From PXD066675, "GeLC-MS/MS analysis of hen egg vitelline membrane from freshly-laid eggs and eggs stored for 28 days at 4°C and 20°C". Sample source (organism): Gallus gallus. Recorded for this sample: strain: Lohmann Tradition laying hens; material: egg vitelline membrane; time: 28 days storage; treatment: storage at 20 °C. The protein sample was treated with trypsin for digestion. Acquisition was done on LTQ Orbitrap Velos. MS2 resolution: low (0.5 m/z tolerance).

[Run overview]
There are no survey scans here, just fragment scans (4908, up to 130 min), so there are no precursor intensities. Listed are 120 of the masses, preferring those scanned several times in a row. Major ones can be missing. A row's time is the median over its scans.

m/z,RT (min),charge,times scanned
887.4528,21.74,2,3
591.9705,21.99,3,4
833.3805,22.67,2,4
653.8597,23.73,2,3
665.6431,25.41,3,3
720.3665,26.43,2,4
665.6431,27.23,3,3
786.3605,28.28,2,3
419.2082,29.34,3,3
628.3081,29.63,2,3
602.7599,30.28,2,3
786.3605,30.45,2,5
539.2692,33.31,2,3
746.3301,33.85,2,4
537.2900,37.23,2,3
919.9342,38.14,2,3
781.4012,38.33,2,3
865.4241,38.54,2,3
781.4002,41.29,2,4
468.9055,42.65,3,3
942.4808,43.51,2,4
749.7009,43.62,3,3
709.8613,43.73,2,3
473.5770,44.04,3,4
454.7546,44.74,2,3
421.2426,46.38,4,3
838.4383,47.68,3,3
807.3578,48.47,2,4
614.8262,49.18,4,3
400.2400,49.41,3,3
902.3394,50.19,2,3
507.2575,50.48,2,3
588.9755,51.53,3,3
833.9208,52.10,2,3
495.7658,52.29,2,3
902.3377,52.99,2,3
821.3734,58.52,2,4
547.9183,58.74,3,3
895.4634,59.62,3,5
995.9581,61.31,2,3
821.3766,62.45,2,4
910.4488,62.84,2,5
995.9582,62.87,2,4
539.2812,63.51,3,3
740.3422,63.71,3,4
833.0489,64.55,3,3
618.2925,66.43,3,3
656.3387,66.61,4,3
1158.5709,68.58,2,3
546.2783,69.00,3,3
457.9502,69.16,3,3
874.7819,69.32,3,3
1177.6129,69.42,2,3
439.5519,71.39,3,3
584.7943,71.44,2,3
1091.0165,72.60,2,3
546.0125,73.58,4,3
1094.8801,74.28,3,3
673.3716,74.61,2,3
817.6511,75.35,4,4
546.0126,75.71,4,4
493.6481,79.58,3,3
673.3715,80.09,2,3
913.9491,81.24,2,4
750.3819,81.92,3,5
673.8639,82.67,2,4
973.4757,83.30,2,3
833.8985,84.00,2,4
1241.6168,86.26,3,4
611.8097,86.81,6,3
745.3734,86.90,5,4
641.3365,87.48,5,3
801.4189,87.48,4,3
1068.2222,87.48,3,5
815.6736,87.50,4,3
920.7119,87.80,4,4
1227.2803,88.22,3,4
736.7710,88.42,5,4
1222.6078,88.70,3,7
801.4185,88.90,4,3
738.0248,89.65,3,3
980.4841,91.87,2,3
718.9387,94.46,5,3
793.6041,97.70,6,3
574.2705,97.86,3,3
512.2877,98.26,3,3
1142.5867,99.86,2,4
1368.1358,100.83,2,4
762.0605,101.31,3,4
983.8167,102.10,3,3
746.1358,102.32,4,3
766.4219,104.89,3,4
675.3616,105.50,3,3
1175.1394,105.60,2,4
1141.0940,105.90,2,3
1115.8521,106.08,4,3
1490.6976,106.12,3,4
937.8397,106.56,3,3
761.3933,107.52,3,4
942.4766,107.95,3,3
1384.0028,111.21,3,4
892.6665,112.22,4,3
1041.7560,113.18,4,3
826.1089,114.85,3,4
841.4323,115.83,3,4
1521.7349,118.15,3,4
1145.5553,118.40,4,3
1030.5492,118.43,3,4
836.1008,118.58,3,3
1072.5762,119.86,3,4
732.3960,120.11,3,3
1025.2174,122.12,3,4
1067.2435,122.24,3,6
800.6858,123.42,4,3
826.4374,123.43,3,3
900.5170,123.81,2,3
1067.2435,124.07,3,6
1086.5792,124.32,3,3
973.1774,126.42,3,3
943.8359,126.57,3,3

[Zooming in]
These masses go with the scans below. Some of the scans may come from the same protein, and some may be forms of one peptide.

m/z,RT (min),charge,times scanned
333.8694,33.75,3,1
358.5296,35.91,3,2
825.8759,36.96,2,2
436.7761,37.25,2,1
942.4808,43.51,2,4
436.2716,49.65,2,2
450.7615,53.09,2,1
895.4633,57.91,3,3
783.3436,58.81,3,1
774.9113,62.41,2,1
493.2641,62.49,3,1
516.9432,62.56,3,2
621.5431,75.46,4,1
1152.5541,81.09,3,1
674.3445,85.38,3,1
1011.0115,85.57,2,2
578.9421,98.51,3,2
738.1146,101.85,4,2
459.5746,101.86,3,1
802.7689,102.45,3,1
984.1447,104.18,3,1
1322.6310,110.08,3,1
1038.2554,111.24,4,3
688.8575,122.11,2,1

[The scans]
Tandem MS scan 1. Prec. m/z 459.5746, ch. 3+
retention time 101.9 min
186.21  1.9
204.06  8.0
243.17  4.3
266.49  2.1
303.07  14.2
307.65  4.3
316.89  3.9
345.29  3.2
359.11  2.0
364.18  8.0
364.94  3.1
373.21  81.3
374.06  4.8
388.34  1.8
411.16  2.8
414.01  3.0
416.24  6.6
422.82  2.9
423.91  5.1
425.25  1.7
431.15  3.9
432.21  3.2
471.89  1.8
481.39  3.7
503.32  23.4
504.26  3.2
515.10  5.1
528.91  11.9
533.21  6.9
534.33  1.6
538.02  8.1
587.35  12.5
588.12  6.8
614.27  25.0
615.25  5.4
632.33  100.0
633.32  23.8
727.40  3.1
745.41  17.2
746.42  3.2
Peak annotations: y6+ (632.33), y7++ or b7++ (373.21), b6-H2O+ (614.27), y6+ isotope (633.32), y5+ (503.32), y7+ or b7+ (745.41), y3+ (303.07), b11++ (587.35), b10-H2O++ (528.91), b10++ (538.02), b7-H2O++ or y7-H2O++ (364.18), y2+ (204.06), b5+ (533.21), y4+ (416.24), b6-H2O+ isotope (615.25), b5-H2O+ (515.10), b9++ (481.39), y5+ isotope (504.26), y8++ (422.82), b5+ isotope (534.33)
Interpretation: C[Carbamidomethyl]LDGSVIESLVGK - 99%

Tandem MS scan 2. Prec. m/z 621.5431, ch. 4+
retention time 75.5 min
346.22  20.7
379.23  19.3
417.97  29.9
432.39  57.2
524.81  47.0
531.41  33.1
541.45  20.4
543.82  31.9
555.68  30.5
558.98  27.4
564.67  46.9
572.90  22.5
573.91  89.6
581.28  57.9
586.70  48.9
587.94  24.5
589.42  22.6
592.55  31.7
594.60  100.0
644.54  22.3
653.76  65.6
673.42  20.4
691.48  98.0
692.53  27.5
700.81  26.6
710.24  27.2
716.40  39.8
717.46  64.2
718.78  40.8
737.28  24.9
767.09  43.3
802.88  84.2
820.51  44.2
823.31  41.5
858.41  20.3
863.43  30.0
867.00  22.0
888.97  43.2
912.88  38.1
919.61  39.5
Peak annotations: y6+ (691.48), b7++ (432.39), b9++ (524.81), y7+ (820.51), y13++ or b13++ (718.78), y8+ (919.61), b15+++ (555.68), b7+ (863.43), y6+ isotope (692.53), y6++ (346.22), y15+++ (541.45), y6-H2O+ (673.42), y3+ (379.23)
Interpretation: [Gln->pyro-Glu]-QFC[Carbamidomethyl]HSGYANGFALKVEPSQFGR - 90%

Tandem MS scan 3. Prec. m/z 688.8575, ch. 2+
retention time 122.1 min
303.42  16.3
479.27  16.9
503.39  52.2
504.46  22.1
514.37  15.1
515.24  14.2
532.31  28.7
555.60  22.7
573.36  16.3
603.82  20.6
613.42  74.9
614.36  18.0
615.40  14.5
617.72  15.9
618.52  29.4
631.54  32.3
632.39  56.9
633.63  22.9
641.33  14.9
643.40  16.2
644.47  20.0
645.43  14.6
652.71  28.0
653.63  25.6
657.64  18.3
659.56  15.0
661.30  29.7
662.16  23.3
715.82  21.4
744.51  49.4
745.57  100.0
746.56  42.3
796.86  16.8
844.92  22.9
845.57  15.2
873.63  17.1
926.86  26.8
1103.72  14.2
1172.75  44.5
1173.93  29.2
Peak annotations: y7+ (745.57), y6+ or b6+ (632.39), y5+ (503.39), y7+ isotope (746.56), y5+ isotope (504.46), y3+ (303.42), y11+ (1103.72)
Interpretation: C[Carbamidomethyl]LDGSVIESLVGK - 99%

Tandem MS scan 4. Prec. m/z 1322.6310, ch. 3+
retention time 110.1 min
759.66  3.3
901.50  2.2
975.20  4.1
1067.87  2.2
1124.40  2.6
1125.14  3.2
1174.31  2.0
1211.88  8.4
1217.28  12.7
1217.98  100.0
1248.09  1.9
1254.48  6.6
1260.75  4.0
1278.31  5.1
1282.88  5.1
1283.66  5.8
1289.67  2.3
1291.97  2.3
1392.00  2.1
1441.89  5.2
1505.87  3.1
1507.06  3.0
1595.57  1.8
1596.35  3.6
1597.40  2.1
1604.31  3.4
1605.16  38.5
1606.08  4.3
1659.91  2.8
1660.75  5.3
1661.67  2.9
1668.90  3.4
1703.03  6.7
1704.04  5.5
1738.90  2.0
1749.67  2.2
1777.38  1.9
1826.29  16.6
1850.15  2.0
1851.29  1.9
Peak annotations: y22++ (1282.88), y11-NH3+ (1260.75), y16+ (1850.15), y16+ isotope (1851.29)
Interpretation: STQPGC[Carbamidomethyl]QPTQTTDAFVLFHFPVTQC[Carbamidomethyl]GTTVQVIEDR - 90%

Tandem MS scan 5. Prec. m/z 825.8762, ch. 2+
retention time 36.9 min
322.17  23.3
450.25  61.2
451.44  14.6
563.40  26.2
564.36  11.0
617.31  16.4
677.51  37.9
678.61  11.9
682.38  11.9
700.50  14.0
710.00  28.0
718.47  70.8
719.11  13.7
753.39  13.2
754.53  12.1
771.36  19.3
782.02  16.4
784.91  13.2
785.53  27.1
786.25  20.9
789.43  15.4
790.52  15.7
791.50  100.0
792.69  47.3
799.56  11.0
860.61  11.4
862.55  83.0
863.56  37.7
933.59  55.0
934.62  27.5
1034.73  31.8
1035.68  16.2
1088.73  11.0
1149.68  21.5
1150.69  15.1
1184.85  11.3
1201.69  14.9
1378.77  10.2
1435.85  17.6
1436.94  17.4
Peak annotations: y6+ (791.50), y7+ (862.55), y14++ or b8+ (718.47), y3+ (450.25), y8+ (933.59), y6+ isotope (792.69), y5+ (677.51), y7+ isotope (863.56), y9+ (1034.73), y8+ isotope (934.62), y4+ (563.40), y2+ (322.17), y10+ (1149.68), b9-H2O+ (771.36), y14+ (1435.85), y14+ isotope (1436.94), b7+ (617.31), y9+ isotope (1035.68), b9+ (789.43), y10+ isotope (1150.69), b13+ (1201.69), y3+ isotope (451.44), y5+ isotope (678.61), y4+ isotope (564.36), y13+ (1378.77)
Interpretation: SQGGGDDTAANNIQFR - 99%

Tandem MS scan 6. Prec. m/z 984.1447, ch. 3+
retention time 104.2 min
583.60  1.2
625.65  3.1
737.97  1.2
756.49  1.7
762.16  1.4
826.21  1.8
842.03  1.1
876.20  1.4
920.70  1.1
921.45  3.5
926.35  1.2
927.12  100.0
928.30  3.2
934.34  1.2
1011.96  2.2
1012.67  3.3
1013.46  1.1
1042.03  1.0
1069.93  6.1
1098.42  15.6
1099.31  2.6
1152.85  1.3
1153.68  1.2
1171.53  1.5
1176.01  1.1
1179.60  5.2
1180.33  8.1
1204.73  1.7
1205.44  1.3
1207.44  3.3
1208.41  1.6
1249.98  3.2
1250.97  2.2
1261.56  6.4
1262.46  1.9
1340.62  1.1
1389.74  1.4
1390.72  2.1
Peak annotations: y20++ (1098.42), y22++ (1261.56), y19++ (1069.93), y21++ (1179.60), y18++ (1012.67), y11++ (625.65)
Interpretation: ATPC[Carbamidomethyl]YYGNTATVQ[Deamidated]C[Carbamidomethyl]LPEGHFVLVVPR - 50%; ATPC[Carbamidomethyl]YYGN[Deamidated]TATVQC[Carbamidomethyl]LPEGHFVLVVPR - 35%
The doubt is over which residue is modified.

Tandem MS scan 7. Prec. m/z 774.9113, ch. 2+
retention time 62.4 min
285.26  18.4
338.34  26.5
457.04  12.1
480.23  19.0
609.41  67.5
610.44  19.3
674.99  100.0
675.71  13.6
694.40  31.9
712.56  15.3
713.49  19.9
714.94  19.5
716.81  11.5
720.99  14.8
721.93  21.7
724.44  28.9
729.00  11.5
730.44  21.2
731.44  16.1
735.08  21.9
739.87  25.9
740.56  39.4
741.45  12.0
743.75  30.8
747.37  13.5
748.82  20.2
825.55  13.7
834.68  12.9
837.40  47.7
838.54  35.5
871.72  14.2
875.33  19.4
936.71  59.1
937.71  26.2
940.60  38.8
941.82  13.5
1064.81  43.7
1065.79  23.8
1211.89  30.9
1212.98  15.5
Peak annotations: y11++ (674.99), y5+ (609.41), y8+ (936.71), y7+ (837.40), y9+ (1064.81), b8+ (940.60), y10+ (1211.89), y6+ (724.44), b3+ (338.34), y8+ isotope (937.71), y9+ isotope (1065.79), y5+ isotope (610.44), y4+ (480.23), y10+ isotope (1212.98), b6+ (712.56), b7+ (825.55)
Interpretation: TVHFKVLDEFGTR - 99%

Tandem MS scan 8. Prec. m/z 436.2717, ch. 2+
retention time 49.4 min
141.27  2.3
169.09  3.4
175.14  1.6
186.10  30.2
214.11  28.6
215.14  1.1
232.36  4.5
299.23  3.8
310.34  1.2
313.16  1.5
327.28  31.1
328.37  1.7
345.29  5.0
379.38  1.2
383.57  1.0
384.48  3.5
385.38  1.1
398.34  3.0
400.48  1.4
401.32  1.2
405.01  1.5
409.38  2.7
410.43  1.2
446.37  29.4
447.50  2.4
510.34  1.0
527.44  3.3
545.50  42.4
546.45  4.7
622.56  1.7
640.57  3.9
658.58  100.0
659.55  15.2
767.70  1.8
Peak annotations: y6+ (658.58), y5+ (545.50), b3+ (327.28), a2+ (186.10), y4+ (446.37), b2+ (214.11), y6+ isotope (659.55), y3+ (345.29), y5+ isotope (546.45), y2+ (232.36), a3+ (299.23), a4+ (398.34), b4-NH3+ (409.38), y4+ isotope (447.50)
Interpretation: NVLVTLGR - 99%

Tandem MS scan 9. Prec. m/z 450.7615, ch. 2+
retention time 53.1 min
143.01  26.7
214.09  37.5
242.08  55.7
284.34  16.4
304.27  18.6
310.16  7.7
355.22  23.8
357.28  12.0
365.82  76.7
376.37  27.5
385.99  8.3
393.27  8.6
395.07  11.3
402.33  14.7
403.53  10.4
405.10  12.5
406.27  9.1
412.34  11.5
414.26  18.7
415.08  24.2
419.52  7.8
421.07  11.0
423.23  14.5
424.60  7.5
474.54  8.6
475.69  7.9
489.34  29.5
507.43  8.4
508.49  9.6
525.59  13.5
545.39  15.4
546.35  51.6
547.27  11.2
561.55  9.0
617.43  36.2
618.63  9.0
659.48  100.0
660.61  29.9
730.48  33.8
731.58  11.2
Peak annotations: y5+ (659.48), y6++ (365.82), b2+ (242.08), y4+ (546.35), a2+ (214.09), y6+ (730.48), y5+ isotope (660.61), b3+ (355.22), y2+ (304.27), y4+ isotope (547.27), y6+ isotope (731.58)
Interpretation: [Carbamidomethyl]-LALLEER - 85%

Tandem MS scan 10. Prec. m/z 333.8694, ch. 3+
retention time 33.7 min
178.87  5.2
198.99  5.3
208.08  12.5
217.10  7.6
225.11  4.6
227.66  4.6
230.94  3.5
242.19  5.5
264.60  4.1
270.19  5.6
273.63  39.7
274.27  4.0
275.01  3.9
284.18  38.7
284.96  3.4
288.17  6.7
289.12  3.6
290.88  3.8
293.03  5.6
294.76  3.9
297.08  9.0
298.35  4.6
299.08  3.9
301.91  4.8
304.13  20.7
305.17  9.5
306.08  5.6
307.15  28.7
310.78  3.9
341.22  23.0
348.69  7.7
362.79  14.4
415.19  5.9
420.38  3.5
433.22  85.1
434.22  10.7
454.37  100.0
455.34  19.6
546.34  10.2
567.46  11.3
Compared with scan 9, this peptide measures about 99.08 Da heavier. Recurring here: scan 9's y2+ and y4+. Moved by the same mass: that scan's b2+ to 341.22 (b3+ here), b3+ to 454.37 (b4+ here).
Peak annotations: b4+ (454.37), y3+ (433.22), y4++ (273.63), b5++ (284.18), b3+ (341.22), y2+ (304.13), b4+ isotope (455.34), b5+ (567.46), y3+ isotope (434.22), y4+ (546.34), b6++ (348.69), y3-H2O+ (415.19), b2+ (270.19), a2+ (242.19), b4++ (227.66)
Interpretation: RLALLEER - 95%

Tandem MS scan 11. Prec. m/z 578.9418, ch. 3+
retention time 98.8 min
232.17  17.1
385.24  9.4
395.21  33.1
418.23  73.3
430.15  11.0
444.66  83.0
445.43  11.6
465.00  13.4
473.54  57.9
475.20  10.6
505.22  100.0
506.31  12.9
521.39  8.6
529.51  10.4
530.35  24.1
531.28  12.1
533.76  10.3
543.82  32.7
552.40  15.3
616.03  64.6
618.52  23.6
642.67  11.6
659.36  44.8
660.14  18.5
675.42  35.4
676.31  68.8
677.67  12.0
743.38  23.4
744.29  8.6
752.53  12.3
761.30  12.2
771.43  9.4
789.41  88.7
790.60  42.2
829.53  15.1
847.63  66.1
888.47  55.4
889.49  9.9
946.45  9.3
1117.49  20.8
Peak annotations: nothing assigned
Interpretation: unknown

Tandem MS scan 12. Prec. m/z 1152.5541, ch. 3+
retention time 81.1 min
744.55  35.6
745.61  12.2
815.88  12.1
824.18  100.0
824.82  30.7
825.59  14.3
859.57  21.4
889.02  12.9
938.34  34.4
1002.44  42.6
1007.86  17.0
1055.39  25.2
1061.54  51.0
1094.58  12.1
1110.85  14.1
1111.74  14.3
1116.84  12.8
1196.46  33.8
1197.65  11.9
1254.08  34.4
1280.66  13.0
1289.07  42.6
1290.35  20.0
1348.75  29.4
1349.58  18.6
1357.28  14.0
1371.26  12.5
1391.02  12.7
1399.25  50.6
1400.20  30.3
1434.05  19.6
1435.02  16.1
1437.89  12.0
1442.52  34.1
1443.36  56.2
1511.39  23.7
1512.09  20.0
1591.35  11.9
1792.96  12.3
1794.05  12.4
Peak annotations: y15++ (824.18), b19++ (1061.54), y18++ (1002.44), y24++ (1289.07), y7+ (744.55), y17++ (938.34), y27++ or b26++ (1442.52), y22++ (1196.46), y8+ (859.57), b23-H2O++ (1290.35), y28+++ (1007.86), y7+ isotope (745.61)
Interpretation: QFC[Carbamidomethyl]HSGYANGFALKVEPSQFGRDDTALNGIR - 90%

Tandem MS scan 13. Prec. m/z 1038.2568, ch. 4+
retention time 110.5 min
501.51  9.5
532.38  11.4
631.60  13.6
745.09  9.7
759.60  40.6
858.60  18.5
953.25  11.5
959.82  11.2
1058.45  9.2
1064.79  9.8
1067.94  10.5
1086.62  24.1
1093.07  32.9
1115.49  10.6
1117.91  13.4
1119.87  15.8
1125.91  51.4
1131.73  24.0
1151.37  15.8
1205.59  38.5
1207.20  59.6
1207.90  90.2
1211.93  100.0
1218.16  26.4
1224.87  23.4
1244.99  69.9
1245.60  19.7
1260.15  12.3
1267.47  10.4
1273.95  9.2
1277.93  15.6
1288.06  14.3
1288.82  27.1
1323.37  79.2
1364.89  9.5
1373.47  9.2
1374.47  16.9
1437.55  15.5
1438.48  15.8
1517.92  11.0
Peak annotations: y6+ (759.60), b22++ (1224.87), y7+ (858.60), b21++ (1151.37), y11+ (1277.93), b26++ (1437.55), y5+ (631.60), y10+ (1117.91), y4+ (532.38), y8+ (959.82), y19-H2O++ (1115.49), y18++ (1067.94), b5+ (501.51), b25++ (1373.47)
Interpretation: LASTQPGC[Carbamidomethyl]QPTQTTDAFVLFHFPVTQC[Carbamidomethyl]GTTVQVIEDR - 90%

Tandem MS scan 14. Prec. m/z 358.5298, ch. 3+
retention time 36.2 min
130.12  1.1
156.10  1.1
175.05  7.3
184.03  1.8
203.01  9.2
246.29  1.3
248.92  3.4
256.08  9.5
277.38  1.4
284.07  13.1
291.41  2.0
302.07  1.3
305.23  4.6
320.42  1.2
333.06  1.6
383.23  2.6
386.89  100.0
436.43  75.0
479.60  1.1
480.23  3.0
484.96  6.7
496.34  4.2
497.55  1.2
Peak annotations: y6++ (386.89), y7++ (436.43), b3-H2O+ (284.07), b2+ (203.01), y5++ (305.23), y4+ (496.34), y4++ (248.92), y8++ (480.23), y3+ (383.23)
Interpretation: DSVYILHAR - 99%

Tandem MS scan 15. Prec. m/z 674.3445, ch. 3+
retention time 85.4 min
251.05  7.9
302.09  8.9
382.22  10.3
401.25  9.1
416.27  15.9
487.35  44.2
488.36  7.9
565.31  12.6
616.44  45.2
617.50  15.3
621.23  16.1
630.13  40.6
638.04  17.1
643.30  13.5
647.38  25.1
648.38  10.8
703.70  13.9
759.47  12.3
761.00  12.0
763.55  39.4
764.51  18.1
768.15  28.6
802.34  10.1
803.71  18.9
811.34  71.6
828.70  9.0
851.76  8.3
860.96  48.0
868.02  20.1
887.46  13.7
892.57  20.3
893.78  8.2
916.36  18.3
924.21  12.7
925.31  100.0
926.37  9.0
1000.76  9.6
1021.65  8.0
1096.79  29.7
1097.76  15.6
Peak annotations: y15++ (925.31), y13++ (811.34), y5+ (616.44), y4+ (487.35), b11++ (630.13), y6+ (763.55), b13++ (768.15), y7+ (892.57), b14++ (803.71), y6+ isotope (764.51), y3+ (416.27), y5+ isotope (617.50), b12++ (703.70), b8+ (887.46), b16++ (924.21), b10++ (565.31), b7+ (759.47), y6++ (382.22), b4+ (401.25), b3+ (302.09), y8+ (1021.65), y4+ isotope (488.36)
Interpretation: TAEVTKEQLEEFEAQLR - 99%

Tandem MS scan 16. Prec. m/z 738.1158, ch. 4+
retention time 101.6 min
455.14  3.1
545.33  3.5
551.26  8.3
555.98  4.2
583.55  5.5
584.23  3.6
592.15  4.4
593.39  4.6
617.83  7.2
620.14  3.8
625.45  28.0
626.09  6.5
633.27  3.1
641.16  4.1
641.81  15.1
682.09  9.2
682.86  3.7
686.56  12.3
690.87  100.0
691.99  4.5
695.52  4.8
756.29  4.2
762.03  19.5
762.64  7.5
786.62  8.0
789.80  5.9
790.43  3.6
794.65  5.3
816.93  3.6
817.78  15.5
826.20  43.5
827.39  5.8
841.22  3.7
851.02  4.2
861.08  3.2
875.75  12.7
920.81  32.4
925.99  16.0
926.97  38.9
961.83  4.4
Peak annotations: y14++ (826.20), y11++ (625.45), y13++ (762.03), y16++ (925.99), y15++ (875.75), y12++ or y6+ (682.09), y14+++ (551.26), y21+++ (786.62), b6+ (756.29)
Interpretation: ATPC[Carbamidomethyl]YYGNTATVQC[Carbamidomethyl]LPEGHFVLVVPR - 99%

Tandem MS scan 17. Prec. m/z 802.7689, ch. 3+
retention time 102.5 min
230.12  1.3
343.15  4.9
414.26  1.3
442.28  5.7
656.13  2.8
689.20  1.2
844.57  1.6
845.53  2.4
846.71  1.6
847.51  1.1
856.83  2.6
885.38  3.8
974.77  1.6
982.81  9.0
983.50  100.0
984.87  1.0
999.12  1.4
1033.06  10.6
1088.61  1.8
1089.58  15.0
Peak annotations: y17++ (983.50), y19++ (1089.58), b4+ (442.28), b3+ (343.15), y15++ (885.38), y14++ (856.83), b9-H2O+ (845.53), b9-H2O+ isotope (846.71), b2+ (230.12)
Interpretation: TQLVPVGPATLQLPFPSH[Carbamidomethyl]YQR - 35%

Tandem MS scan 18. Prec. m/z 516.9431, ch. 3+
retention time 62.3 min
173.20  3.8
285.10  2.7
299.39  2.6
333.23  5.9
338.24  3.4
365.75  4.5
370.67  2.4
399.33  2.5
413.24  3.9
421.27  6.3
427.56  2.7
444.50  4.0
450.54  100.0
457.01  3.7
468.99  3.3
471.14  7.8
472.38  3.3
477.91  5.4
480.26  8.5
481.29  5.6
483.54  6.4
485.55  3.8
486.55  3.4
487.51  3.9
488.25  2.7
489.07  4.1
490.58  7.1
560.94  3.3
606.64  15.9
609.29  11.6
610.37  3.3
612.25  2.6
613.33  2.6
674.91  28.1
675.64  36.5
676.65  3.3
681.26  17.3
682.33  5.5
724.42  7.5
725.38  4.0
Same neutral mass as scan 7, at another charge and at about the same time. The peaks in common include that scan's b3+, y4+, y5+ and y11++.
Peak annotations: y11+++ (450.54), y11++ (674.91), y10++ (606.64), y5+ (609.29), y4+ (480.26), y3+ (333.23), a2+ (173.20), b3+ (338.24), y5+ isotope (610.37), b5+ (613.33)
Interpretation: TVHFKVLDEFGTR - 99%

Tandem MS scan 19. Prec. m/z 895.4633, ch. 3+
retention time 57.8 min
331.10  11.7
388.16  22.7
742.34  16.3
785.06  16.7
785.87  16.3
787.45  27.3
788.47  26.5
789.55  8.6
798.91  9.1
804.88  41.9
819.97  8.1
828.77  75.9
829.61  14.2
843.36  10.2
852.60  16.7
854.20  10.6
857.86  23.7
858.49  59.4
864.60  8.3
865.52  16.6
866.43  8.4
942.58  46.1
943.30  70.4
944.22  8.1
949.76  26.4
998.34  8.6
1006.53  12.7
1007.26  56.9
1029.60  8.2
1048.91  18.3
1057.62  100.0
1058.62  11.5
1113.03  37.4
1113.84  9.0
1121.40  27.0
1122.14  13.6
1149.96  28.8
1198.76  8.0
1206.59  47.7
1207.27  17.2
Peak annotations: y15++ (828.77), y22++ or b22++ (1206.59), y17++ (942.58), y22+++ or b22+++ (804.88), y7+ (787.45), y20++ (1121.40), b17++ (949.76), y23+++ (857.86), y3+ (388.16), y14++ (785.06), y18++ (1006.53), b3+ (331.10), b9+ (1029.60)
Interpretation: IC[Carbamidomethyl]GLQTKVESPQGLRDDTALNNVR - 90%

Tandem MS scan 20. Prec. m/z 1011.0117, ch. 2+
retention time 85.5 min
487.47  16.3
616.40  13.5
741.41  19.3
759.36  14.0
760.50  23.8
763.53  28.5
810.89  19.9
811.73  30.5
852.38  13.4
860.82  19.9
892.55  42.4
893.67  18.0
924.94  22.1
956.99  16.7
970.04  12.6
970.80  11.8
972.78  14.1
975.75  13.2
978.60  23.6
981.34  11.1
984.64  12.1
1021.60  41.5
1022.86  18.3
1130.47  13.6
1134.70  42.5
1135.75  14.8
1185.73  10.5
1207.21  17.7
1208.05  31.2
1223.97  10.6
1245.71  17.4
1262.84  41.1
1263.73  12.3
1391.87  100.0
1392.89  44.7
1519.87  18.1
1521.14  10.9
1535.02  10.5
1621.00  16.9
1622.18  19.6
Same neutral mass as scan 15, in a different charge state and at about the same time. Shared peaks include that scan's b7+, y4+, y5+, y6+, y7+ and y8+.
Peak annotations: y11+ (1391.87), y11+ isotope (1392.89), y9+ (1134.70), y7+ (892.55), y8+ (1021.60), y10+ (1262.84), y6+ (763.53), y12++ (760.50), y14++ (860.82), y13+ isotope (1622.18), b7-H2O+ (741.41), y12+ (1519.87), y7+ isotope (893.67), y10-NH3+ (1245.71), y13+ (1621.00), y4+ (487.47), y9+ isotope (1135.75), b7+ (759.36), y5+ (616.40), y10+ isotope (1263.73)
Interpretation: TAEVTKEQLEEFEAQLR - 99%

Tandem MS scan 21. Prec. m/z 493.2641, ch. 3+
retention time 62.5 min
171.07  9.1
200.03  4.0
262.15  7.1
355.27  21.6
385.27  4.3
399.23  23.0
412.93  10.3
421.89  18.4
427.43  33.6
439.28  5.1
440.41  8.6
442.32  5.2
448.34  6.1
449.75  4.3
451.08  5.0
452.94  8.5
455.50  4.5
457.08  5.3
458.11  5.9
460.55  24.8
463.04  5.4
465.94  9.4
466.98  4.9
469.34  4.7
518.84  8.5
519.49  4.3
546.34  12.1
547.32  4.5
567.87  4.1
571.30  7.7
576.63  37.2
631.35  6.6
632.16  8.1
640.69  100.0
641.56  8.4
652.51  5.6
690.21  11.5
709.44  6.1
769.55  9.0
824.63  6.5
Peak annotations: y10++ (640.69), y9++ (576.63), y10+++ (427.43), y11+++ or y7-H2O++ (460.55), y3+ (399.23), y5++ (355.27), y4+ (546.34), y11++ (690.21), y6++ (412.93), b7+ (769.55), y8++ (518.84), y2+ (262.15), y10-H2O++ (631.35), y5+ (709.44), b11++ (652.51), b4+ (442.32), y7++ (469.34), y4+ isotope (547.32), b7++ (385.27)
Interpretation: VVKDVLDYFHSR - 99%

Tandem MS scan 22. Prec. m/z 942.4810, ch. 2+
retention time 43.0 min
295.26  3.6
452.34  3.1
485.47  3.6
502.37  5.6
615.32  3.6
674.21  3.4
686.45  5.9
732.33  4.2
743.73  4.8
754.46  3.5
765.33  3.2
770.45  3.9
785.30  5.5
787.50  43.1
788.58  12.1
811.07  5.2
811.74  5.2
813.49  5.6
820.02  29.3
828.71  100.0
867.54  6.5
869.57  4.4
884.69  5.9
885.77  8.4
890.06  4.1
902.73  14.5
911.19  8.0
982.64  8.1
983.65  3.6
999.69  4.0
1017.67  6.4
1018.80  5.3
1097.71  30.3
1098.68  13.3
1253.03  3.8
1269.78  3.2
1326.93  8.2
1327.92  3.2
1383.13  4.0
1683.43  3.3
Relative to scan 19, the neutral mass is about 800.42 Da lighter. Recurring here: that scan's y7+, y14++ and y15++.
Peak annotations: y15++ (828.71), y7+ (787.50), b10+ (1097.71), y8+ (902.73), b10+ isotope (1098.68), y7+ isotope (788.58), y8-NH3+ (885.77), y12-NH3+ (1326.93), b9+ (982.64), b8+ (867.54), y9+ (1017.67), y6+ (686.45), y4+ (502.37), y14++ (785.30), y9+ isotope (1018.80), y9-H2O+ (999.69), y7-NH3+ (770.45), b9+ isotope (983.65), y4-NH3+ (485.47), y5+ (615.32), y12-NH3+ isotope (1327.92)
Interpretation: VESPQGLRDDTALNNVR - 99%

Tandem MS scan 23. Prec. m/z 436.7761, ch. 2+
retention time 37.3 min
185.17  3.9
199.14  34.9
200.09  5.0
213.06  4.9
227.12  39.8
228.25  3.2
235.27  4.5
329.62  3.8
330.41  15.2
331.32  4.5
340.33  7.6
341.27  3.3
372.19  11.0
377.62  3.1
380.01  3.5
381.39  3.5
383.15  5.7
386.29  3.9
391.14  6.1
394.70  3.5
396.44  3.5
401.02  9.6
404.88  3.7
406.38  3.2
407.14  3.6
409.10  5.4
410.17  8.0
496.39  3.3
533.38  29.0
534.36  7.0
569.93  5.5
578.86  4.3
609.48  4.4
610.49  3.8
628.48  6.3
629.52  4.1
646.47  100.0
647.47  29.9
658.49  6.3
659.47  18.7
Peak annotations: y6+ (646.47), b2+ (227.12), a2+ (199.14), y6+ isotope (647.47), y5+ (533.38), b3+ (340.33), y5+ isotope (534.36), y6-H2O+ (628.48), y3+ (331.32)
Interpretation: LLLTTPSK - 60%

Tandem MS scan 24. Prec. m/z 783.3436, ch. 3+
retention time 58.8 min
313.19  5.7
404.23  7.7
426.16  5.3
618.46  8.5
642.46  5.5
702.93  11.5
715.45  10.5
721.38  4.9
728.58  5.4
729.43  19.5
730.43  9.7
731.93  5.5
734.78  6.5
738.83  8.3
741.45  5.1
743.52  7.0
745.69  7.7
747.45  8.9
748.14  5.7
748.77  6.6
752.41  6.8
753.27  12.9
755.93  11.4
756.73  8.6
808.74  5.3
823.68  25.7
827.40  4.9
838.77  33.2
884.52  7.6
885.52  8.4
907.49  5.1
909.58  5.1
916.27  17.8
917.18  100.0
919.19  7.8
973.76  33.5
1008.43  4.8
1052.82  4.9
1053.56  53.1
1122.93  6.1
Peak annotations: y15++ (823.68), y16++ (916.27), y13++ (715.45), b7+ (919.19), y18++ (1052.82)
Interpretation: NEC[Carbamidomethyl]IWTDM[Oxidation]LSNFGHSGHQAK - 20%; NEC[Carbamidomethyl]IWTDMLSNFGH[Oxidation]SGHQAK - 10%; NEC[Carbamidomethyl]IWTDMLSNFGHSGH[Oxidation]QAK - 10%
The doubt is over which residue is modified.

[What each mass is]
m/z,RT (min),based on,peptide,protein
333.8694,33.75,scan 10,RLALLEER,OLFML3
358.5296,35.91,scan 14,DSVYILHAR,ZP1
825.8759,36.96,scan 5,SQGGGDDTAANNIQFR,VMO1
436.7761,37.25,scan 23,LLLTTPSK (uncertain),-
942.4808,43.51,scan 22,VESPQGLRDDTALNNVR,VMO1
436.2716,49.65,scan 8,NVLVTLGR,MUC5B
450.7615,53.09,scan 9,[Carbamidomethyl]-LALLEER,OLFML3
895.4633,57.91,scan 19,IC[Carbamidomethyl]GLQTKVESPQGLRDDTALNNVR,VMO1
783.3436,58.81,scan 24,NEC[Carbamidomethyl]IWTDM[Oxidation]LSNFGHSGHQAK (only a guess),"TIMP3, if the peptide is right"
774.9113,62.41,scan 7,TVHFKVLDEFGTR,ZP1
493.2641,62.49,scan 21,VVKDVLDYFHSR,Retinoic acid receptor responder protein 2 (A0A0K0PUH6)
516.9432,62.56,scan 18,TVHFKVLDEFGTR,ZP1
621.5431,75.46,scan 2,[Gln->pyro-Glu]-QFC[Carbamidomethyl]HSGYANGFALKVEPSQFGR,VMO1
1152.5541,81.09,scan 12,QFC[Carbamidomethyl]HSGYANGFALKVEPSQFGRDDTALNGIR,VMO1
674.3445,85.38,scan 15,TAEVTKEQLEEFEAQLR,ORM1
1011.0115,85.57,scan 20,TAEVTKEQLEEFEAQLR,ORM1
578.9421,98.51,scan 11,no label,-
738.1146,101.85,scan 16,ATPC[Carbamidomethyl]YYGNTATVQC[Carbamidomethyl]LPEGHFVLVVPR,ZP1
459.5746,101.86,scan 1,C[Carbamidomethyl]LDGSVIESLVGK,VMO1
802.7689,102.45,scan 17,TQLVPVGPATLQLPFPSH[Carbamidomethyl]YQR (only a guess),"ZP1, if the peptide is right"
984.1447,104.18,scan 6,ATPC[Carbamidomethyl]YYGNTATVQ[Deamidated]C[Carbamidomethyl]LPEGHFVLVVPR (only a guess),"ZP1, if the peptide is right"
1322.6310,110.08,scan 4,STQPGC[Carbamidomethyl]QPTQTTDAFVLFHFPVTQC[Carbamidomethyl]GTTVQVIEDR,ZP1
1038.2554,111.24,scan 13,LASTQPGC[Carbamidomethyl]QPTQTTDAFVLFHFPVTQC[Carbamidomethyl]GTTVQVIEDR,ZP1
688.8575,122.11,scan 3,C[Carbamidomethyl]LDGSVIESLVGK,VMO1

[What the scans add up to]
- Scans 1, 2, 3, 5, 12, 19 and 22: 6 peptides of Vitelline membrane outer layer protein 1 (VMO1, P41366). These scans cover residues 44-74, 77-89, 114-129 and 155-178 of its 183 residues.
- Scans 4, 7, 13, 14, 16 and 18: 5 peptides of Zona pellucida glycoprotein 1 (ZP1, A0A8V0Z7G6). These scans cover residues 91-103, 679-704, 718-754 and 778-786 of its 1100 residues. Scans 6 and 17 may belong here too.
- Scans 9 and 10: 2 peptides of Olfactomedin-like protein 3 (OLFML3, Q25C36). These scans cover residues 31-38 of its 392 residues.